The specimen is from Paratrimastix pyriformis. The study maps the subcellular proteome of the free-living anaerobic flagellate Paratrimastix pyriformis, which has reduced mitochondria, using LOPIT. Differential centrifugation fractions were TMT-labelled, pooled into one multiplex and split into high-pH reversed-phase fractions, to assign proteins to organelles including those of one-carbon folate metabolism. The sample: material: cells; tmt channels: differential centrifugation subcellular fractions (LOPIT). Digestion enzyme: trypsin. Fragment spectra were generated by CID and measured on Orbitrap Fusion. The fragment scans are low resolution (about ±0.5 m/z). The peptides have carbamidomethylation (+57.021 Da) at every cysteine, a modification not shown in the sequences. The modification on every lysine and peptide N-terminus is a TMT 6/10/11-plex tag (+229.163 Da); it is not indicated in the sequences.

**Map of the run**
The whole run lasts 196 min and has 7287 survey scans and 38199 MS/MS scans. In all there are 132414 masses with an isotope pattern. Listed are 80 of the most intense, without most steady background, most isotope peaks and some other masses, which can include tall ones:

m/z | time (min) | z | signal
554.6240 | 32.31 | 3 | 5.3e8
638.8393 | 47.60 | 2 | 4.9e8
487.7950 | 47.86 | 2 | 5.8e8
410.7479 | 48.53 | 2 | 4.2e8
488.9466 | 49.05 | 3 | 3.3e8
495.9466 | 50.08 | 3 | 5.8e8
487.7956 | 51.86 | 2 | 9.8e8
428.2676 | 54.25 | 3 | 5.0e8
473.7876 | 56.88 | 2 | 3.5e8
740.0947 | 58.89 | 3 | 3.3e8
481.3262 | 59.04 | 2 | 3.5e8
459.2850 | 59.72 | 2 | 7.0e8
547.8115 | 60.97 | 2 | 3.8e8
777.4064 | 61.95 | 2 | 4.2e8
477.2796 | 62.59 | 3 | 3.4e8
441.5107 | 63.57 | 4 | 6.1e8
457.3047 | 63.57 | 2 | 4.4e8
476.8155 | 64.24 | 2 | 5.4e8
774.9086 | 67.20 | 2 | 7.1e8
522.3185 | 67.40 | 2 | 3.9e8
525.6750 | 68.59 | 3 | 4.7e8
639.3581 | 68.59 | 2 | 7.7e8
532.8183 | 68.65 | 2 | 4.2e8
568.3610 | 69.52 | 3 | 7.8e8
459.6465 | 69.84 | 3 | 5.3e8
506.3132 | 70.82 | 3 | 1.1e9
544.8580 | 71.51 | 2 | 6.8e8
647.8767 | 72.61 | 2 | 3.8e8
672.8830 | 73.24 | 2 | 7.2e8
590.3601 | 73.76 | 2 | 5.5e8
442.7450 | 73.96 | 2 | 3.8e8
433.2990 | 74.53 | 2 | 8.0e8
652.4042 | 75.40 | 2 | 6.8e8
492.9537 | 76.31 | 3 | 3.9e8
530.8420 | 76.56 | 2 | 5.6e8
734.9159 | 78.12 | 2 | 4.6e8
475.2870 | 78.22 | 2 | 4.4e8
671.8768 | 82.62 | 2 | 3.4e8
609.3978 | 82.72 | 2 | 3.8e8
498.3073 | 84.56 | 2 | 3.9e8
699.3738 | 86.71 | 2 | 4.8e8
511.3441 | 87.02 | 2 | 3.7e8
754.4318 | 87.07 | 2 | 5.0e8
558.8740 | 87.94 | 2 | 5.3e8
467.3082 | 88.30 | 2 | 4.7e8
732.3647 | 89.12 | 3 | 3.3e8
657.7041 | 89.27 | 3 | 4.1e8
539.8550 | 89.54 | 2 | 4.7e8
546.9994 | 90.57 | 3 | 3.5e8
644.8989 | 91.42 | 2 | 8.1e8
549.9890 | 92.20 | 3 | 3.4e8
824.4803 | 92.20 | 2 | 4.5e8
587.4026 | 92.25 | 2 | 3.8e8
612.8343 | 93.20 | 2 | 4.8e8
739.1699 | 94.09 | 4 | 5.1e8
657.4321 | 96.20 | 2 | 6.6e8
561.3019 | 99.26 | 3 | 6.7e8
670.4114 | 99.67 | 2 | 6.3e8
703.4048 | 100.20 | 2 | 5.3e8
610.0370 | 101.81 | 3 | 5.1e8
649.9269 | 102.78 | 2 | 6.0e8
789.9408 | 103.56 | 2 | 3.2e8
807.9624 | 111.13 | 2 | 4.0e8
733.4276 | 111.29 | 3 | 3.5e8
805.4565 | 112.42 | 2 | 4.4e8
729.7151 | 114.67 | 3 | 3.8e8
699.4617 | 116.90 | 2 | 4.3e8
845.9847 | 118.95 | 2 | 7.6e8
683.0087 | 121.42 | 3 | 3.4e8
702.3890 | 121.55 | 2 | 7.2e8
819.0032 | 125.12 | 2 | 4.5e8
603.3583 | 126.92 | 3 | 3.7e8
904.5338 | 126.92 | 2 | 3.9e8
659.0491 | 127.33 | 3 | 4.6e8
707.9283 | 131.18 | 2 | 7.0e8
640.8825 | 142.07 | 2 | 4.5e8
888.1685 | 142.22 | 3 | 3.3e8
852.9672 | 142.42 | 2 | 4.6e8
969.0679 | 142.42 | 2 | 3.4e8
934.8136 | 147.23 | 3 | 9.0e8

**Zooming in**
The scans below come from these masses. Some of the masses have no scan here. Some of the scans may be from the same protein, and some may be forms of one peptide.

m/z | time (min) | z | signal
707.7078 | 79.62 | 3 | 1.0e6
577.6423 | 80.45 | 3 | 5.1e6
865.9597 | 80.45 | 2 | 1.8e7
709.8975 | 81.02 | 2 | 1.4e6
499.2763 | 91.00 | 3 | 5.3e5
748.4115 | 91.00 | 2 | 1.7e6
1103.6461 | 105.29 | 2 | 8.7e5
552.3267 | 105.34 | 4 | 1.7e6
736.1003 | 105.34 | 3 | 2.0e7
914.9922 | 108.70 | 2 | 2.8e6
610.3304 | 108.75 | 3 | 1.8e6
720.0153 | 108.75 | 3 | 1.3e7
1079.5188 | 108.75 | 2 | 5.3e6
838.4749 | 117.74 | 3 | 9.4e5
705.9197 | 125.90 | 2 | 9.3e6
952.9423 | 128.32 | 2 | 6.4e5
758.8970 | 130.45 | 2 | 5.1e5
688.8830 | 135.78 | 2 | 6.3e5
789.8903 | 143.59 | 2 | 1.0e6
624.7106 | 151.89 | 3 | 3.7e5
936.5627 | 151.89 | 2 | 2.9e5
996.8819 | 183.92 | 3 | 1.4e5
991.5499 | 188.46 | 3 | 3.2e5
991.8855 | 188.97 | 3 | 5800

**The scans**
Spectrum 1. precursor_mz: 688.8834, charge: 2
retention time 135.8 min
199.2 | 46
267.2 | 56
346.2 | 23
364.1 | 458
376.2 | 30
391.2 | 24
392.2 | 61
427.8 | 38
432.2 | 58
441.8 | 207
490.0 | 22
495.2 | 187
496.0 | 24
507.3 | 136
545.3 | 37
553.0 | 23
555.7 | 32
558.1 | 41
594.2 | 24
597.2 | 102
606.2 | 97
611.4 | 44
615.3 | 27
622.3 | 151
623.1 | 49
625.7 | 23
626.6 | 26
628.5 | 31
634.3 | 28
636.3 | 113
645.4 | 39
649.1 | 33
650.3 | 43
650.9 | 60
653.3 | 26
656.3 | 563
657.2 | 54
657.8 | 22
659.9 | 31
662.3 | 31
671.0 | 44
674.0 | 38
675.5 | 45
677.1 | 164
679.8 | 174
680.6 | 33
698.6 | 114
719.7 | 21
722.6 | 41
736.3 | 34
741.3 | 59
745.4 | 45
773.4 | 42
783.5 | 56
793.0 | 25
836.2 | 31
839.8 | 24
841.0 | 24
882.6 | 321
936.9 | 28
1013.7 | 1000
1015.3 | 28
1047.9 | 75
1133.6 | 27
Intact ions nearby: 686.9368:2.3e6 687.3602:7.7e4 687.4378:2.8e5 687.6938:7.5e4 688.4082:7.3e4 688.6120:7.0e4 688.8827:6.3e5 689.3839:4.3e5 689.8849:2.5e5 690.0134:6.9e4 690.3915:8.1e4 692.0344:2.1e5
Top hit: GHLVFVMPTF (99%)
Peak annotations:
y2: 267.2
y3-H2O: 346.2
y3: 364.1
b6²⁺: 441.8
y4: 495.2
y4 M+1: 496.0
b7²⁺: 507.3
y5: 594.2
b9²⁺: 606.2
b4: 636.3
prec-H2O²⁺: 679.8
y6: 741.3
b5: 783.5
b6: 882.6
b7: 1013.7

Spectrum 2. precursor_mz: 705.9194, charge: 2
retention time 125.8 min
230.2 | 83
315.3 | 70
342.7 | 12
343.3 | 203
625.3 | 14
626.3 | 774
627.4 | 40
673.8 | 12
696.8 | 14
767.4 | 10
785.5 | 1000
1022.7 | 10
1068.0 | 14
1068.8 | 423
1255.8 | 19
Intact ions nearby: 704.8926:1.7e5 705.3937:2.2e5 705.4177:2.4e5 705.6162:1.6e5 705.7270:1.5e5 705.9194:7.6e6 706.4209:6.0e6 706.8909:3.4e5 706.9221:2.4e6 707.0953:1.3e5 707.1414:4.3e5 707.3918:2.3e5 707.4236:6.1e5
Top hit: IPADPWLTLR (90%)
Peak annotations:
a1: 315.3
b1: 343.3
b4: 626.3
b4 M+1: 627.4
y6: 785.5
b7: 1022.7
y9: 1068.8

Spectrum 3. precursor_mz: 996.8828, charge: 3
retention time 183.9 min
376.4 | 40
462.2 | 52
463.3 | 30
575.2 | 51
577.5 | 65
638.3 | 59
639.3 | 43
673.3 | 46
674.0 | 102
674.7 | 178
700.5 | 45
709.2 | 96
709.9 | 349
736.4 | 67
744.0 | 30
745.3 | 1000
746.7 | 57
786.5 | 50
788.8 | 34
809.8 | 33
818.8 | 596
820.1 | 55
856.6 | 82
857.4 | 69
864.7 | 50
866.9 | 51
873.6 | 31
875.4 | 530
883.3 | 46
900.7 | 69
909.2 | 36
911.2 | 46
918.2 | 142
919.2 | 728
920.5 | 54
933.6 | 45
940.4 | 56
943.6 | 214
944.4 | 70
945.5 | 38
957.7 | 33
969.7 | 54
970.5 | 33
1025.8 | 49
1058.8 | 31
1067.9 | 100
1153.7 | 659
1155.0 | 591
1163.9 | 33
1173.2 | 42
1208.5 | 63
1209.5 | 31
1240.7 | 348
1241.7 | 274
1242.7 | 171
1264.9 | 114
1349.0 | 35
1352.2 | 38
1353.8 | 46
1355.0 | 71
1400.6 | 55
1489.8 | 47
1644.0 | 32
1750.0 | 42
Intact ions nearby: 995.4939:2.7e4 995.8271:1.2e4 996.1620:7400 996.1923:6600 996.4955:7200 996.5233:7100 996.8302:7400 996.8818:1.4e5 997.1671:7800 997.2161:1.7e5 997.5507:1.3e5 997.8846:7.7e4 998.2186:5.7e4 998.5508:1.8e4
Top hit: ESLNLM(ox)GDGLAAAFLSPLSPLALSSLR (90%)
Peak annotations:
y4: 462.2
y5: 575.2
y11²⁺: 577.5
b4: 673.3
b11²⁺: 674.0
b13²⁺: 745.3
b14²⁺: 818.8
y8: 856.6
b15²⁺: 875.4
b16²⁺: 918.2
b6: 933.6
y9: 943.6
y9 M+1: 944.4
y11: 1153.7
y12: 1240.7
y12 M+1: 1241.7
y13: 1353.8

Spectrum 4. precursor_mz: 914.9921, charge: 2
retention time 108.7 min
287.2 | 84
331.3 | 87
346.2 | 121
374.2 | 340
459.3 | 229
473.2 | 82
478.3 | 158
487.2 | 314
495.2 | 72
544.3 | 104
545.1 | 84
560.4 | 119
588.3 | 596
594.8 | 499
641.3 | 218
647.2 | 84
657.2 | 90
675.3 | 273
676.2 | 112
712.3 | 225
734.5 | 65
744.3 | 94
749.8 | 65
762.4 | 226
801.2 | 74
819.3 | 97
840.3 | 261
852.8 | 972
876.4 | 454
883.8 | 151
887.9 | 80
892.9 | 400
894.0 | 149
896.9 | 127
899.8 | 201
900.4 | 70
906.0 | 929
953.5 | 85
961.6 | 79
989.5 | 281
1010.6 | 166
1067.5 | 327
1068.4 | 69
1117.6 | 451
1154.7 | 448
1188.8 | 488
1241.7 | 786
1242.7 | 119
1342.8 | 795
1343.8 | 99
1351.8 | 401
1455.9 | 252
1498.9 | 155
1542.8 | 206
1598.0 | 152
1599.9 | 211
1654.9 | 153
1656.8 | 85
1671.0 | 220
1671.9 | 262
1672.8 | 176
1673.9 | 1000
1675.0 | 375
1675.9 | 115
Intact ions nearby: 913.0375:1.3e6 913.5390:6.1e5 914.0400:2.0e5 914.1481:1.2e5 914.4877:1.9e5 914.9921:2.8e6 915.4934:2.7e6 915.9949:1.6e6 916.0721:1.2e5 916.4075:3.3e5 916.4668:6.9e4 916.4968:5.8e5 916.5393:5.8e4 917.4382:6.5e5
Top hit: GSLTSSGGLQAYFVGR (99%)
Peak annotations:
b1: 287.2
y3: 331.3
a2: 346.2
b2: 374.2
a3: 459.3
y4: 478.3
b3: 487.2
a4: 560.4
b4: 588.3
y5: 641.3
b5-H2O: 657.2
b5: 675.3
b5 M+1: 676.2
y6: 712.3
a6: 734.5
b6-H2O: 744.3
b6: 762.4
y7: 840.3
b8: 876.4
prec-H2O²⁺: 906.0
y8: 953.5
a9: 961.6
b9: 989.5
y9: 1010.6
y10: 1067.5
y10 M+1: 1068.4
b10: 1117.6
y11: 1154.7
b11: 1188.8
y12: 1241.7
y12 M+1: 1242.7
y13: 1342.8
y13 M+1: 1343.8
b12: 1351.8
y14: 1455.9
b13: 1498.9
y15: 1542.8
b15: 1654.9

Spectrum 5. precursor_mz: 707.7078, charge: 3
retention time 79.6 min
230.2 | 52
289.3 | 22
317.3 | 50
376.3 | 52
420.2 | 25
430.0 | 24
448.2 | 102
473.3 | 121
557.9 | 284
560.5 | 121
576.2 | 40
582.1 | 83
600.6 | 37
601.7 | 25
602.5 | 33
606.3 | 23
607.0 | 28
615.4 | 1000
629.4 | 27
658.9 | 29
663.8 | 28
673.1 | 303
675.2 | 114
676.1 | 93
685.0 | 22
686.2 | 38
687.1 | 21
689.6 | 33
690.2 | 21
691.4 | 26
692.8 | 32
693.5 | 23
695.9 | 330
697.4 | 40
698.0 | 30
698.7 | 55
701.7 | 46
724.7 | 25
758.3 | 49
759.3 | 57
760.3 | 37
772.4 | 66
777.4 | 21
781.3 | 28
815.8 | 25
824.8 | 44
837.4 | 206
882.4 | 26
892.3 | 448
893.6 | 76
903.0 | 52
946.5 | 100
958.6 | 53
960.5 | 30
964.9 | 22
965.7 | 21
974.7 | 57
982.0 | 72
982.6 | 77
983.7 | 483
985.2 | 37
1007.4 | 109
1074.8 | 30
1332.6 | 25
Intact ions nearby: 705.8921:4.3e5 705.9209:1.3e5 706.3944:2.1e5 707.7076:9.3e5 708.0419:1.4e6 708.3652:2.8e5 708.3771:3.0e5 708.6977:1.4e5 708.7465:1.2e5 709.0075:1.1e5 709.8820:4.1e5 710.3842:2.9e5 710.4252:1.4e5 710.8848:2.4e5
Top hit: SMPMTDDRGEVISPK (99%)
Peak annotations:
b1: 317.3
y1: 376.3
a2: 420.2
b2: 448.2
y2: 473.3
y8²⁺: 557.9
y3: 560.5
b8²⁺: 582.1
y9²⁺: 615.4
y10²⁺: 673.1
b10²⁺: 675.2
b5-H2O: 759.3
y5: 772.4
b5: 777.4
b12²⁺: 781.3
y13²⁺: 837.4
b6: 892.3
y14²⁺: 903.0
y7: 958.6
b7: 1007.4

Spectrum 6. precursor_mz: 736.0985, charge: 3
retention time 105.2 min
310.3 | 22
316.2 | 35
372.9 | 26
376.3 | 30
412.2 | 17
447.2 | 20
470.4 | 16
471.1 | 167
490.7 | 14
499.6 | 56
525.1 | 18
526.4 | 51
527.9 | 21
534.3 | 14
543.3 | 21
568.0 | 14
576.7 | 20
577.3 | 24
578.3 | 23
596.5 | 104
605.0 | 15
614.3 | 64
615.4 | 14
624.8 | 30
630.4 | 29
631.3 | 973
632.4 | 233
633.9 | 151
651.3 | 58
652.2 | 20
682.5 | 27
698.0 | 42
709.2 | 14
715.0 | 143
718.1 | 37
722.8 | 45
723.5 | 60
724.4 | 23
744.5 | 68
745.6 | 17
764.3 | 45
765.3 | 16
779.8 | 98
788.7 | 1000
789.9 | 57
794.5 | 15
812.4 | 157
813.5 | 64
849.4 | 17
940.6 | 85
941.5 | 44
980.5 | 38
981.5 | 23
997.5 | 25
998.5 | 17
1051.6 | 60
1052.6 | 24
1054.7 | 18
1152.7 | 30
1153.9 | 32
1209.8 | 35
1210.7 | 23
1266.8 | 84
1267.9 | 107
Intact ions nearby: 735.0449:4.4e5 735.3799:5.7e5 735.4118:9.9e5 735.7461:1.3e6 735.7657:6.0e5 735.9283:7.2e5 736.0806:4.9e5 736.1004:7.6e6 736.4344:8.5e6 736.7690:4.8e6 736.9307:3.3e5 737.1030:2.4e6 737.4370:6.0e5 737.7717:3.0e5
Top hit: VVDAPTPAATGGPVLPSAK (99%)
Peak annotations:
y4²⁺: 316.2
y5²⁺: 372.9
y1: 376.3
y2: 447.2
y7²⁺: 471.1
y9²⁺: 527.9
b3: 543.3
b11-H2O²⁺: 596.5
y4: 631.3
y4 M+1: 632.4
b12²⁺: 633.9
b13²⁺: 682.5
y13²⁺: 698.0
y5: 744.5
y5 M+1: 745.6
b15²⁺: 788.7
b6: 812.4
b6 M+1: 813.5
y7: 940.6
y7 M+1: 941.5
b8: 980.5
b8 M+1: 981.5
y8: 997.5
y8 M+1: 998.5
b9: 1051.6
b9 M+1: 1052.6
y9: 1054.7
b10: 1152.7
b12: 1266.8

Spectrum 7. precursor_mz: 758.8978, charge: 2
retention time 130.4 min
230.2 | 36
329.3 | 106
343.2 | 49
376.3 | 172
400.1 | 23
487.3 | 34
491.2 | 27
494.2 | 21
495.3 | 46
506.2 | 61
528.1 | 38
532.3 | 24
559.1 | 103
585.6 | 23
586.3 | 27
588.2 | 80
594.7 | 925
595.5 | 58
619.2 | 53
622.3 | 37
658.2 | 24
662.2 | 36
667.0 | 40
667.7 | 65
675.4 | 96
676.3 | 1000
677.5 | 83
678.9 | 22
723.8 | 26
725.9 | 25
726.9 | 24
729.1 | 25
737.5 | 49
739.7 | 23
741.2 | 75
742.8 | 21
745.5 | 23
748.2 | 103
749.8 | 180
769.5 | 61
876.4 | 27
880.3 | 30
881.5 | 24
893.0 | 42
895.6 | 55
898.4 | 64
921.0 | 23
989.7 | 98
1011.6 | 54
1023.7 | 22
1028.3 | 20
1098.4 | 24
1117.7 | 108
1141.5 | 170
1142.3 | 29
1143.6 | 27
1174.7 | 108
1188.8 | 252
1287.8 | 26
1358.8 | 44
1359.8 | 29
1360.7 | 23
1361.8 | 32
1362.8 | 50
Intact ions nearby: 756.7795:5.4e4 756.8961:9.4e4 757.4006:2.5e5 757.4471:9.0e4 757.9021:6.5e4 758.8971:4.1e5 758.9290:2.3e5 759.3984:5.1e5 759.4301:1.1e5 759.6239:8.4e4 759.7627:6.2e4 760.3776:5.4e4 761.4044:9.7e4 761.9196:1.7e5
Relative to scan 4, this peptide measures about 312.19 Da lighter. The peaks in common include that scan's b3, b5, b9, b10 and b11. Shifted by that mass: scan 4's y5 to 329.3 (y2 here), y6 to 400.1 (y3 here), y14 to 1143.6 (y11 here).
Top hit: GSLTSSGGLQAYF (99%)
Peak annotations:
y2: 329.3
y3: 400.1
b3: 487.3
b5: 675.4
prec-H2O²⁺: 749.8
b9: 989.7
b10: 1117.7
y11: 1143.6
b11: 1188.8

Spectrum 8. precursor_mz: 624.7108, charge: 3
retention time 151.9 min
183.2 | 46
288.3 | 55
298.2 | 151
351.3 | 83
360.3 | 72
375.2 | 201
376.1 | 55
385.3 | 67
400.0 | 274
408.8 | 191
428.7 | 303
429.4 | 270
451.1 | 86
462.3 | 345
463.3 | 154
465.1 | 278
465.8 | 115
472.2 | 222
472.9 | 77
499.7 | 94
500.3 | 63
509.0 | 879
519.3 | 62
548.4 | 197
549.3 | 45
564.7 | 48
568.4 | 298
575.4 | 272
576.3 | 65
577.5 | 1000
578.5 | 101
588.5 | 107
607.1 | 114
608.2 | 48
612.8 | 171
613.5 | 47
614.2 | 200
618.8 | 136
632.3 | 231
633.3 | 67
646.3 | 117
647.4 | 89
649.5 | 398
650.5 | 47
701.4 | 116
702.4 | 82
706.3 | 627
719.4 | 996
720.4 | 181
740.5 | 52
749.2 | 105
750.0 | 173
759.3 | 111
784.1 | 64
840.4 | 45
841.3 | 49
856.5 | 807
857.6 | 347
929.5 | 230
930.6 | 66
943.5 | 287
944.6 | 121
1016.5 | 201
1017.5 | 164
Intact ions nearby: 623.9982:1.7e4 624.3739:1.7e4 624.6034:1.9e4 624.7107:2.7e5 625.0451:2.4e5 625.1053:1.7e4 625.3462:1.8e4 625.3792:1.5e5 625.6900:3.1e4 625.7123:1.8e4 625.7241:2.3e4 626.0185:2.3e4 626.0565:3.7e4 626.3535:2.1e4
Against scan 3, this peptide measures about 1116.52 Da lighter. Shared peaks include that scan's y4, y5, y8, y9 and y11²⁺.
Top hit: AAFLSPLSPLALSSLR (99%)
Peak annotations:
y3: 375.2
y3 M+1: 376.1
y8²⁺: 428.7
y4: 462.3
y9²⁺: 472.2
b8²⁺: 509.0
b3: 519.3
b9-H2O²⁺: 548.4
y11-H2O²⁺: 568.4
y5: 575.4
y5 M+1: 576.3
y11²⁺: 577.5
b10²⁺: 614.2
prec-H2O³⁺: 618.8
b4: 632.3
b4 M+1: 633.3
y6: 646.3
b11²⁺: 649.5
b5-H2O: 701.4
b12²⁺: 706.3
b5: 719.4
b5 M+1: 720.4
b13-H2O²⁺: 740.5
y7: 759.3
b14-H2O²⁺: 784.1
b15-H2O²⁺: 840.4
y8: 856.5
y8 M+1: 857.6
b7: 929.5
b7 M+1: 930.6
y9: 943.5
y9 M+1: 944.6
b8: 1016.5
b8 M+1: 1017.5

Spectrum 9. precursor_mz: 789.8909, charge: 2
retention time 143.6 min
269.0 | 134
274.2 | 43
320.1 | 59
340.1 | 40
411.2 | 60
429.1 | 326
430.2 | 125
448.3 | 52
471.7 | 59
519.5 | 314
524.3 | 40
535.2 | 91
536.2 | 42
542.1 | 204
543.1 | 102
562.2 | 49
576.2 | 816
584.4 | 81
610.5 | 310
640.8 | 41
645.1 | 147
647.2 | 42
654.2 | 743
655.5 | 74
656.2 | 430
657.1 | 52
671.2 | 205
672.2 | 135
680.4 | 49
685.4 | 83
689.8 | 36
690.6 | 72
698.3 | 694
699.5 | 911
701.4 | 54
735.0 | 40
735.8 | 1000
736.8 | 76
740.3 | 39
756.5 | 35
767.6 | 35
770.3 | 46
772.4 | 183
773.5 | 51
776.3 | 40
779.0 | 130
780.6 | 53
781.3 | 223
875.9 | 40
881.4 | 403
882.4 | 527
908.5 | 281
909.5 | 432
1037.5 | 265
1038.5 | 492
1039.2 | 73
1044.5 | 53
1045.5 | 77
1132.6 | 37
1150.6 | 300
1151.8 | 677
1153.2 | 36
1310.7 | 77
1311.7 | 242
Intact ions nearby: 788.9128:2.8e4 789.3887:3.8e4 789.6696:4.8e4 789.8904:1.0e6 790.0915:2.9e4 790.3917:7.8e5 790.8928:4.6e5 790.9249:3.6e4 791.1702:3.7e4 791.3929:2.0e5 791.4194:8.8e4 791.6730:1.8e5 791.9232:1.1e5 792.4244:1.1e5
Top hit: FASYPIELCSY (99%)
Peak annotations:
y2: 269.0
y3-H2O: 411.2
y3: 429.1
b2: 448.3
b3: 535.2
b3 M+1: 536.2
y4: 542.1
y5: 671.2
b4-H2O: 680.4
b4: 698.3
y7: 881.4
b6: 908.5
b7: 1037.5
y8: 1044.5
b8-H2O: 1132.6
b8: 1150.6
b9: 1310.7

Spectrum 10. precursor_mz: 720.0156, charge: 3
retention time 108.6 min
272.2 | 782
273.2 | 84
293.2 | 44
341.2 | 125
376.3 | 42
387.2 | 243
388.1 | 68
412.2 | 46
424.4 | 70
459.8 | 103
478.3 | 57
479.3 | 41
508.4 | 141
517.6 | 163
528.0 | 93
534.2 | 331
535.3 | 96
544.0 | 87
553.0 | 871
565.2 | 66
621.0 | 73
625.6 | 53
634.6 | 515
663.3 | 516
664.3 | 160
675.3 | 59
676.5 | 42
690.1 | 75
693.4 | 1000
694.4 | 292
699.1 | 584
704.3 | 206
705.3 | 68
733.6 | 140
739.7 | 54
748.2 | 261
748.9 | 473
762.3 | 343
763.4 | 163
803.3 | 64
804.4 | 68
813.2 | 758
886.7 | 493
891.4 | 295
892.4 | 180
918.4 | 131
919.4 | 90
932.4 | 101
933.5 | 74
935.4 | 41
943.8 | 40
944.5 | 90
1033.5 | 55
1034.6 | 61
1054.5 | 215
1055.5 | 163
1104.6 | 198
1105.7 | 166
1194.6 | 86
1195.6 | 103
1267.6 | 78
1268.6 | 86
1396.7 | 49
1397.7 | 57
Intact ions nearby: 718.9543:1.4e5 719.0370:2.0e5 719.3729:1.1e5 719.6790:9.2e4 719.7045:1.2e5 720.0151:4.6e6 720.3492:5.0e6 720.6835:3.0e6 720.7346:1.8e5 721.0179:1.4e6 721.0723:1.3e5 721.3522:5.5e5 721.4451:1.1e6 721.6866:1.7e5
Top hit: TFSQPGADAYEVEFDPR (99%)
Peak annotations:
y2: 272.2
y3: 387.2
y3 M+1: 388.1
b7²⁺: 459.8
b2: 478.3
b8-H2O²⁺: 508.4
b8²⁺: 517.6
y8²⁺: 528.0
y4: 534.2
y4 M+1: 535.3
b9-H2O²⁺: 544.0
b9²⁺: 553.0
b3: 565.2
y10²⁺: 621.0
b10²⁺: 634.6
y5: 663.3
y5 M+1: 664.3
b4-H2O: 675.3
b4: 693.4
b4 M+1: 694.4
b11²⁺: 699.1
y13²⁺: 733.6
b12²⁺: 748.2
y6: 762.3
y6 M+1: 763.4
b13²⁺: 813.2
b14²⁺: 886.7
y7: 891.4
y7 M+1: 892.4
b7: 918.4
b7 M+1: 919.4
b8: 1033.5
y8: 1054.5
y8 M+1: 1055.5
b9: 1104.6
b9 M+1: 1105.7
b10: 1267.6
b11: 1396.7

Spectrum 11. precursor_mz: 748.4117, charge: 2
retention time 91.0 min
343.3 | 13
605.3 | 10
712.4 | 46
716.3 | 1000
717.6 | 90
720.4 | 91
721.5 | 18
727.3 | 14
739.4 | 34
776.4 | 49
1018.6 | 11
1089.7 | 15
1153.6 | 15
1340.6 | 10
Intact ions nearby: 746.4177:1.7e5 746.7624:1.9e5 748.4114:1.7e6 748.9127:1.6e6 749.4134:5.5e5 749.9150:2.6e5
Top hit: LYVDAQVVGM(ox)R (90%)
Peak annotations:
b1: 343.3
b4: 720.4
b4 M+1: 721.5
prec-H2O²⁺: 739.4
y7: 776.4
b7: 1018.6
y10: 1153.6

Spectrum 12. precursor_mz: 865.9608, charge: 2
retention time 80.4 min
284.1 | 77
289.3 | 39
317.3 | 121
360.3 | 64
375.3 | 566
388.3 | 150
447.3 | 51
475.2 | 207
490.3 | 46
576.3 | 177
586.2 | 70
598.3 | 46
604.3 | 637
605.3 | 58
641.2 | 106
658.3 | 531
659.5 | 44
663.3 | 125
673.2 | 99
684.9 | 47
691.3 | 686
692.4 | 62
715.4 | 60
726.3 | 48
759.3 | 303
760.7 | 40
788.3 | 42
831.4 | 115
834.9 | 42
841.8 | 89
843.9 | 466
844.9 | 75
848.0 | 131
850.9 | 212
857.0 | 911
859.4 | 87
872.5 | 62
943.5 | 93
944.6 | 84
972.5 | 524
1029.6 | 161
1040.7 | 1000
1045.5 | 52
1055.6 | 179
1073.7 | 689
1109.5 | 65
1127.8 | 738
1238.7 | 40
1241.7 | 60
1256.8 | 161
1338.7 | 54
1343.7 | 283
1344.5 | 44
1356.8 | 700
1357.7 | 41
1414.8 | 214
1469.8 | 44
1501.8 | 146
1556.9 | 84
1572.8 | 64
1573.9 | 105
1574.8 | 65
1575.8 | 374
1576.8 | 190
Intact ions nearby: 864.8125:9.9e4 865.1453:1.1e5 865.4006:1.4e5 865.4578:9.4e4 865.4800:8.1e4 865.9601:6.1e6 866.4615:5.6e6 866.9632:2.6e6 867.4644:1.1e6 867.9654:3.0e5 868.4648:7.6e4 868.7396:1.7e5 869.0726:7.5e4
Top hit: SASESPALTPADLSR (99%)
Peak annotations:
a1: 289.3
b1: 317.3
a2: 360.3
y3: 375.3
b2: 388.3
a3: 447.3
b3: 475.2
y4: 490.3
a4: 576.3
b4-H2O: 586.2
b4: 604.3
b4 M+1: 605.3
y6-NH3: 641.2
y6: 658.3
y6 M+1: 659.5
a5 or y13-H2O²⁺: 663.3
b5-H2O: 673.2
b5: 691.3
b5 M+1: 692.4
y7: 759.3
b6: 788.3
a7: 831.4
prec-H2O²⁺: 857.0
b7: 859.4
y8: 872.5
y9: 943.5
b8: 972.5
y10: 1040.7
a9: 1045.5
b9-H2O: 1055.6
b9: 1073.7
y11-H2O: 1109.5
y11: 1127.8
y12-H2O: 1238.7
b11: 1241.7
y12: 1256.8
b12-H2O: 1338.7
y13: 1343.7
y13 M+1: 1344.5
b12: 1356.8
b12 M+1: 1357.7
y14: 1414.8
b13: 1469.8
b14: 1556.9

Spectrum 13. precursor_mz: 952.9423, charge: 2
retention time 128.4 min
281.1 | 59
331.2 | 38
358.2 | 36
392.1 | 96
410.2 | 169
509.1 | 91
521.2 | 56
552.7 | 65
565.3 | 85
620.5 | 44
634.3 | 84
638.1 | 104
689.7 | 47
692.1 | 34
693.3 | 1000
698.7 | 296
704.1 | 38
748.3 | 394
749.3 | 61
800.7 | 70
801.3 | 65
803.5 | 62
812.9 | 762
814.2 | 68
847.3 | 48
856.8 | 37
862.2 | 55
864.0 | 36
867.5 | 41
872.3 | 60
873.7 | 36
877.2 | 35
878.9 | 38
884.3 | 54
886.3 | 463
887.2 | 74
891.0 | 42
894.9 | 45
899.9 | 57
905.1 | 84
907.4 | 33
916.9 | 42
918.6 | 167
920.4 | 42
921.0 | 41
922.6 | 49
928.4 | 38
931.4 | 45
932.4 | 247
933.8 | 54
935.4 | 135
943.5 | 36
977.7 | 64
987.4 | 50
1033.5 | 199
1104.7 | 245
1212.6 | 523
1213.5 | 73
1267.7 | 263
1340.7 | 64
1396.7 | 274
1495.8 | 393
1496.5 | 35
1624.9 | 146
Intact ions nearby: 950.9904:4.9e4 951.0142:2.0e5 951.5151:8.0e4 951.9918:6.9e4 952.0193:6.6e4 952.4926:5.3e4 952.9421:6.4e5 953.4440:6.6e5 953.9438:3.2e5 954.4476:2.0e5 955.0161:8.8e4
Against scan 10, this peptide measures about 253.15 Da lighter. Shared peaks include that scan's b3, b4, b7, b8, b9, b10 and b11. Moved by the same mass: that scan's y4 to 281.1 (y2 here), y5 to 410.2 (y3 here), y6 to 509.1 (y4 here), y7 to 638.1 (y5 here), y8 to 801.3 (y6 here).
Top hit: TFSQPGADAYEVEFD (99%)
Peak annotations:
y2: 281.1
b1: 331.2
y3-H2O: 392.1
y3: 410.2
y4: 509.1
b3: 565.3
y5: 638.1
b4: 693.3
y6: 801.3
y7: 872.3
b7: 918.6
y8: 987.4
b8: 1033.5
b9: 1104.7
y11: 1212.6
y11 M+1: 1213.5
b10: 1267.7
y12: 1340.7
b11: 1396.7
b12: 1495.8
b13: 1624.9

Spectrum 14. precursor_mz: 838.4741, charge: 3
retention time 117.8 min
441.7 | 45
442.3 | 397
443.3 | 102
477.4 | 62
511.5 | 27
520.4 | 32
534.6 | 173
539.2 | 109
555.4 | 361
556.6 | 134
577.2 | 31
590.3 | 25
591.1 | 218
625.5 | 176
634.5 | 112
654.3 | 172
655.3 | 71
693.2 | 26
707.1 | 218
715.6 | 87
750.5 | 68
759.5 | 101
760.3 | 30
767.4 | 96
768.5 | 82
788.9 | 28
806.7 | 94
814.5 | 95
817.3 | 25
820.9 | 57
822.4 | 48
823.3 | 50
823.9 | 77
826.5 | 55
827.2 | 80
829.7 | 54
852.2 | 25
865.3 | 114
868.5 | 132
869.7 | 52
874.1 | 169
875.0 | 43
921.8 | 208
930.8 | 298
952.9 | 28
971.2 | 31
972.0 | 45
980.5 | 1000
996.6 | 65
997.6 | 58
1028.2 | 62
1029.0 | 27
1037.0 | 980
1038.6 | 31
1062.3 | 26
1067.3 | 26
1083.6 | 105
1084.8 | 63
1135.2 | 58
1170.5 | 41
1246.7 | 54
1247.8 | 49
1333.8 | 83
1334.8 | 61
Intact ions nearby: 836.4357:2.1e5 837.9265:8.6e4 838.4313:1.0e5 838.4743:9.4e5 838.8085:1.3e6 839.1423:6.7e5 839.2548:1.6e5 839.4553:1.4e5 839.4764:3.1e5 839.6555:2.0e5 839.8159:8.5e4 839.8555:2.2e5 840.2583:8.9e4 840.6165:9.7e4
Top hit: TAHPFVANLSYSQTLVLPVAR (99%)
Peak annotations:
b6²⁺: 441.7
y4: 442.3
y4 M+1: 443.3
b8²⁺: 534.6
b3: 539.2
y5: 555.4
b9²⁺: 591.1
b10-H2O²⁺: 625.5
b10²⁺: 634.5
y6: 654.3
y6 M+1: 655.3
b11-H2O²⁺: 707.1
b12²⁺: 759.5
y7: 767.4
b13-H2O²⁺: 814.5
b13²⁺: 823.3
y8: 868.5
y8 M+1: 869.7
b14²⁺: 874.1
b15²⁺ or y17-H2O²⁺: 930.8
b16²⁺: 980.5
y9: 996.6
b17²⁺: 1037.0
y10: 1083.6
y10 M+1: 1084.8
y11: 1246.7
y11 M+1: 1247.8
y12: 1333.8
y12 M+1: 1334.8

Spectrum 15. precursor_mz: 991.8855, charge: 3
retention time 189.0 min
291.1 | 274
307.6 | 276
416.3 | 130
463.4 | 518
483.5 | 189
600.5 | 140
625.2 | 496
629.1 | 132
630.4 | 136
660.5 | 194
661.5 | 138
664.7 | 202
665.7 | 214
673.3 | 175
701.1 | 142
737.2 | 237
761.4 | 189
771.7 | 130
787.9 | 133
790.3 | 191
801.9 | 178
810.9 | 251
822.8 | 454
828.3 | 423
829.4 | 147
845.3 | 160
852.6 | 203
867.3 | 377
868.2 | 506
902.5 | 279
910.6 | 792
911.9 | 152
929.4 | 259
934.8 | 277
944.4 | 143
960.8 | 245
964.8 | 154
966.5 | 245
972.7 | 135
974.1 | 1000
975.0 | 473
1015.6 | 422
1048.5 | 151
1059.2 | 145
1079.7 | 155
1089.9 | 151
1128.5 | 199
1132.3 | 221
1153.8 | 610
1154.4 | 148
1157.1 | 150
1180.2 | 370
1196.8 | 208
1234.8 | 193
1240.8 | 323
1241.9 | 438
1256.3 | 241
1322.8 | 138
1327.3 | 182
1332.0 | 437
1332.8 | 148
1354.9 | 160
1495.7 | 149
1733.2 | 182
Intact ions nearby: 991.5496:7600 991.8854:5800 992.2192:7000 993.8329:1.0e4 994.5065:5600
Top hit: ESLNLMGDGLAAAFLSPLSPLALSSLR picked at isotope +1 (60%)
Peak annotations:
b4: 673.3
b13²⁺: 737.2
b14²⁺: 810.9
b15²⁺: 867.3
b16²⁺: 910.6
b18²⁺: 1015.6
b19²⁺: 1059.2
y11: 1153.8
y12: 1240.8
b23²⁺: 1256.3

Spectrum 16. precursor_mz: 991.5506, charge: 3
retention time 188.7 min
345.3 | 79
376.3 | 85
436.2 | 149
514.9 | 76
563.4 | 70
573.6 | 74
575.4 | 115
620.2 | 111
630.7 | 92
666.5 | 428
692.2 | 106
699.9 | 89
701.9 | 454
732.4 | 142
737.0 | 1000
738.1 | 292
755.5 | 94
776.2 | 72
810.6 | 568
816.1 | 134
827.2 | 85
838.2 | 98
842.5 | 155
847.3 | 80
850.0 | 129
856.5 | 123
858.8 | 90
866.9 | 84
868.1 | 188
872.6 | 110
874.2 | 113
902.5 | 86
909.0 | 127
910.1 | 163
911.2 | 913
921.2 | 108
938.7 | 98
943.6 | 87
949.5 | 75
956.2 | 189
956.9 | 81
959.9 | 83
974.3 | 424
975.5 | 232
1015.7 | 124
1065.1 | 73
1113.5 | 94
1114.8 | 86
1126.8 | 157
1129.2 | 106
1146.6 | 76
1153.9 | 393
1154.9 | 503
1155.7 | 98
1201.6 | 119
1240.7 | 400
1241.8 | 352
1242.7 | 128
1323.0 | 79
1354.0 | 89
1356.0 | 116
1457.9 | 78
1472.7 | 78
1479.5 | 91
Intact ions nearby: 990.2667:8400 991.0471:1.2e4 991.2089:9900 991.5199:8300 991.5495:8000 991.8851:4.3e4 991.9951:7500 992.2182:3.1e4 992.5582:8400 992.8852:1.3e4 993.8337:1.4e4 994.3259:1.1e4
Against scan 3, the neutral mass is about 16.00 Da lighter. The peaks in common include that scan's y5, y8, y9, y11, y12 and y13. Shifted by that mass, divided by the ion's charge: that scan's b13²⁺ to 737.0, b14²⁺ to 810.6, b15²⁺ to 866.9.
Top hit: ESLNLMGDGLAAAFLSPLSPLALSSLR (90%)
Peak annotations:
y5: 575.4
b13²⁺: 737.0
b14²⁺: 810.6
y8: 856.5
b15²⁺: 866.9
y9: 943.6
b7: 974.3
b18²⁺: 1015.7
b9: 1146.6
y11: 1153.9
y12: 1240.7
y12 M+1: 1241.8
y13: 1354.0
b13: 1472.7

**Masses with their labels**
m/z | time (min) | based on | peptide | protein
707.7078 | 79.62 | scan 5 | SMPMTDDRGEVISPK | HECT E3 ubiquitin ligase (A0ABQ8U8Q8)
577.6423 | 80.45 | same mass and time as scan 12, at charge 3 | SASESPALTPADLSR | HECT E3 ubiquitin ligase (A0ABQ8U8Q8)
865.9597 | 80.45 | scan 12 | SASESPALTPADLSR | HECT E3 ubiquitin ligase (A0ABQ8U8Q8)
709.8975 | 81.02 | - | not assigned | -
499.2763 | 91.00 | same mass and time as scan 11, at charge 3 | LYVDAQVVGM(ox)R | HECT E3 ubiquitin ligase (A0ABQ8U8Q8)
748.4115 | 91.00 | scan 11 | LYVDAQVVGM(ox)R | HECT E3 ubiquitin ligase (A0ABQ8U8Q8)
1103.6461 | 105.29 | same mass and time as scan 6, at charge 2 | VVDAPTPAATGGPVLPSAK | HECT E3 ubiquitin ligase (A0ABQ8U8Q8)
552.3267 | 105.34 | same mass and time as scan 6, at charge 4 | VVDAPTPAATGGPVLPSAK | HECT E3 ubiquitin ligase (A0ABQ8U8Q8)
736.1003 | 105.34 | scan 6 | VVDAPTPAATGGPVLPSAK | HECT E3 ubiquitin ligase (A0ABQ8U8Q8)
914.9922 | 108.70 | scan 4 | GSLTSSGGLQAYFVGR | HECT E3 ubiquitin ligase (A0ABQ8U8Q8)
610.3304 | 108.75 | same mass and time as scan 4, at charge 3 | GSLTSSGGLQAYFVGR | HECT E3 ubiquitin ligase (A0ABQ8U8Q8)
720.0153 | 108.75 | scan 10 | TFSQPGADAYEVEFDPR | HECT E3 ubiquitin ligase (A0ABQ8U8Q8)
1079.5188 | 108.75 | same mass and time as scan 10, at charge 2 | TFSQPGADAYEVEFDPR | HECT E3 ubiquitin ligase (A0ABQ8U8Q8)
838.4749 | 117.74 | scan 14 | TAHPFVANLSYSQTLVLPVAR | HECT E3 ubiquitin ligase (A0ABQ8U8Q8)
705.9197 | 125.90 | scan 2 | IPADPWLTLR | HECT E3 ubiquitin ligase (A0ABQ8U8Q8)
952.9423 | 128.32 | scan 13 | TFSQPGADAYEVEFD | HECT E3 ubiquitin ligase (A0ABQ8U8Q8)
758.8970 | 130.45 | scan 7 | GSLTSSGGLQAYF | HECT E3 ubiquitin ligase (A0ABQ8U8Q8)
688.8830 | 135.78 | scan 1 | GHLVFVMPTF | HECT E3 ubiquitin ligase (A0ABQ8U8Q8)
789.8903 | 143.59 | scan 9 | FASYPIELCSY | HECT E3 ubiquitin ligase (A0ABQ8U8Q8)
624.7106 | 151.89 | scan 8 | AAFLSPLSPLALSSLR | HECT E3 ubiquitin ligase (A0ABQ8U8Q8)
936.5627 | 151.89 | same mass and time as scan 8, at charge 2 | AAFLSPLSPLALSSLR | HECT E3 ubiquitin ligase (A0ABQ8U8Q8)
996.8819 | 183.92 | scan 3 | ESLNLM(ox)GDGLAAAFLSPLSPLALSSLR | HECT E3 ubiquitin ligase (A0ABQ8U8Q8)
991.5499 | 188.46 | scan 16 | ESLNLMGDGLAAAFLSPLSPLALSSLR | HECT E3 ubiquitin ligase (A0ABQ8U8Q8)
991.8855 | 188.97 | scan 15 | ESLNLMGDGLAAAFLSPLSPLALSSLR picked at isotope +1 (uncertain) | HECT E3 ubiquitin ligase (A0ABQ8U8Q8), if the peptide is right

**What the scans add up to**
- Scans 1, 2, 3, 4, 5, 6, 7, 8, 9, 10, 11, 12, 13, 14 and 16: 14 peptides of HECT E3 ubiquitin ligase (PAPYR_11101, A0ABQ8U8Q8). These scans cover residues 1354-1369, 1490-1510, 1563-1577, 1594-1610, 1647-1657, 1681-1691, 2124-2148, 2191-2200, 2535-2553 and 2575-2601 of its 3582 residues. Scan 15 may belong here too.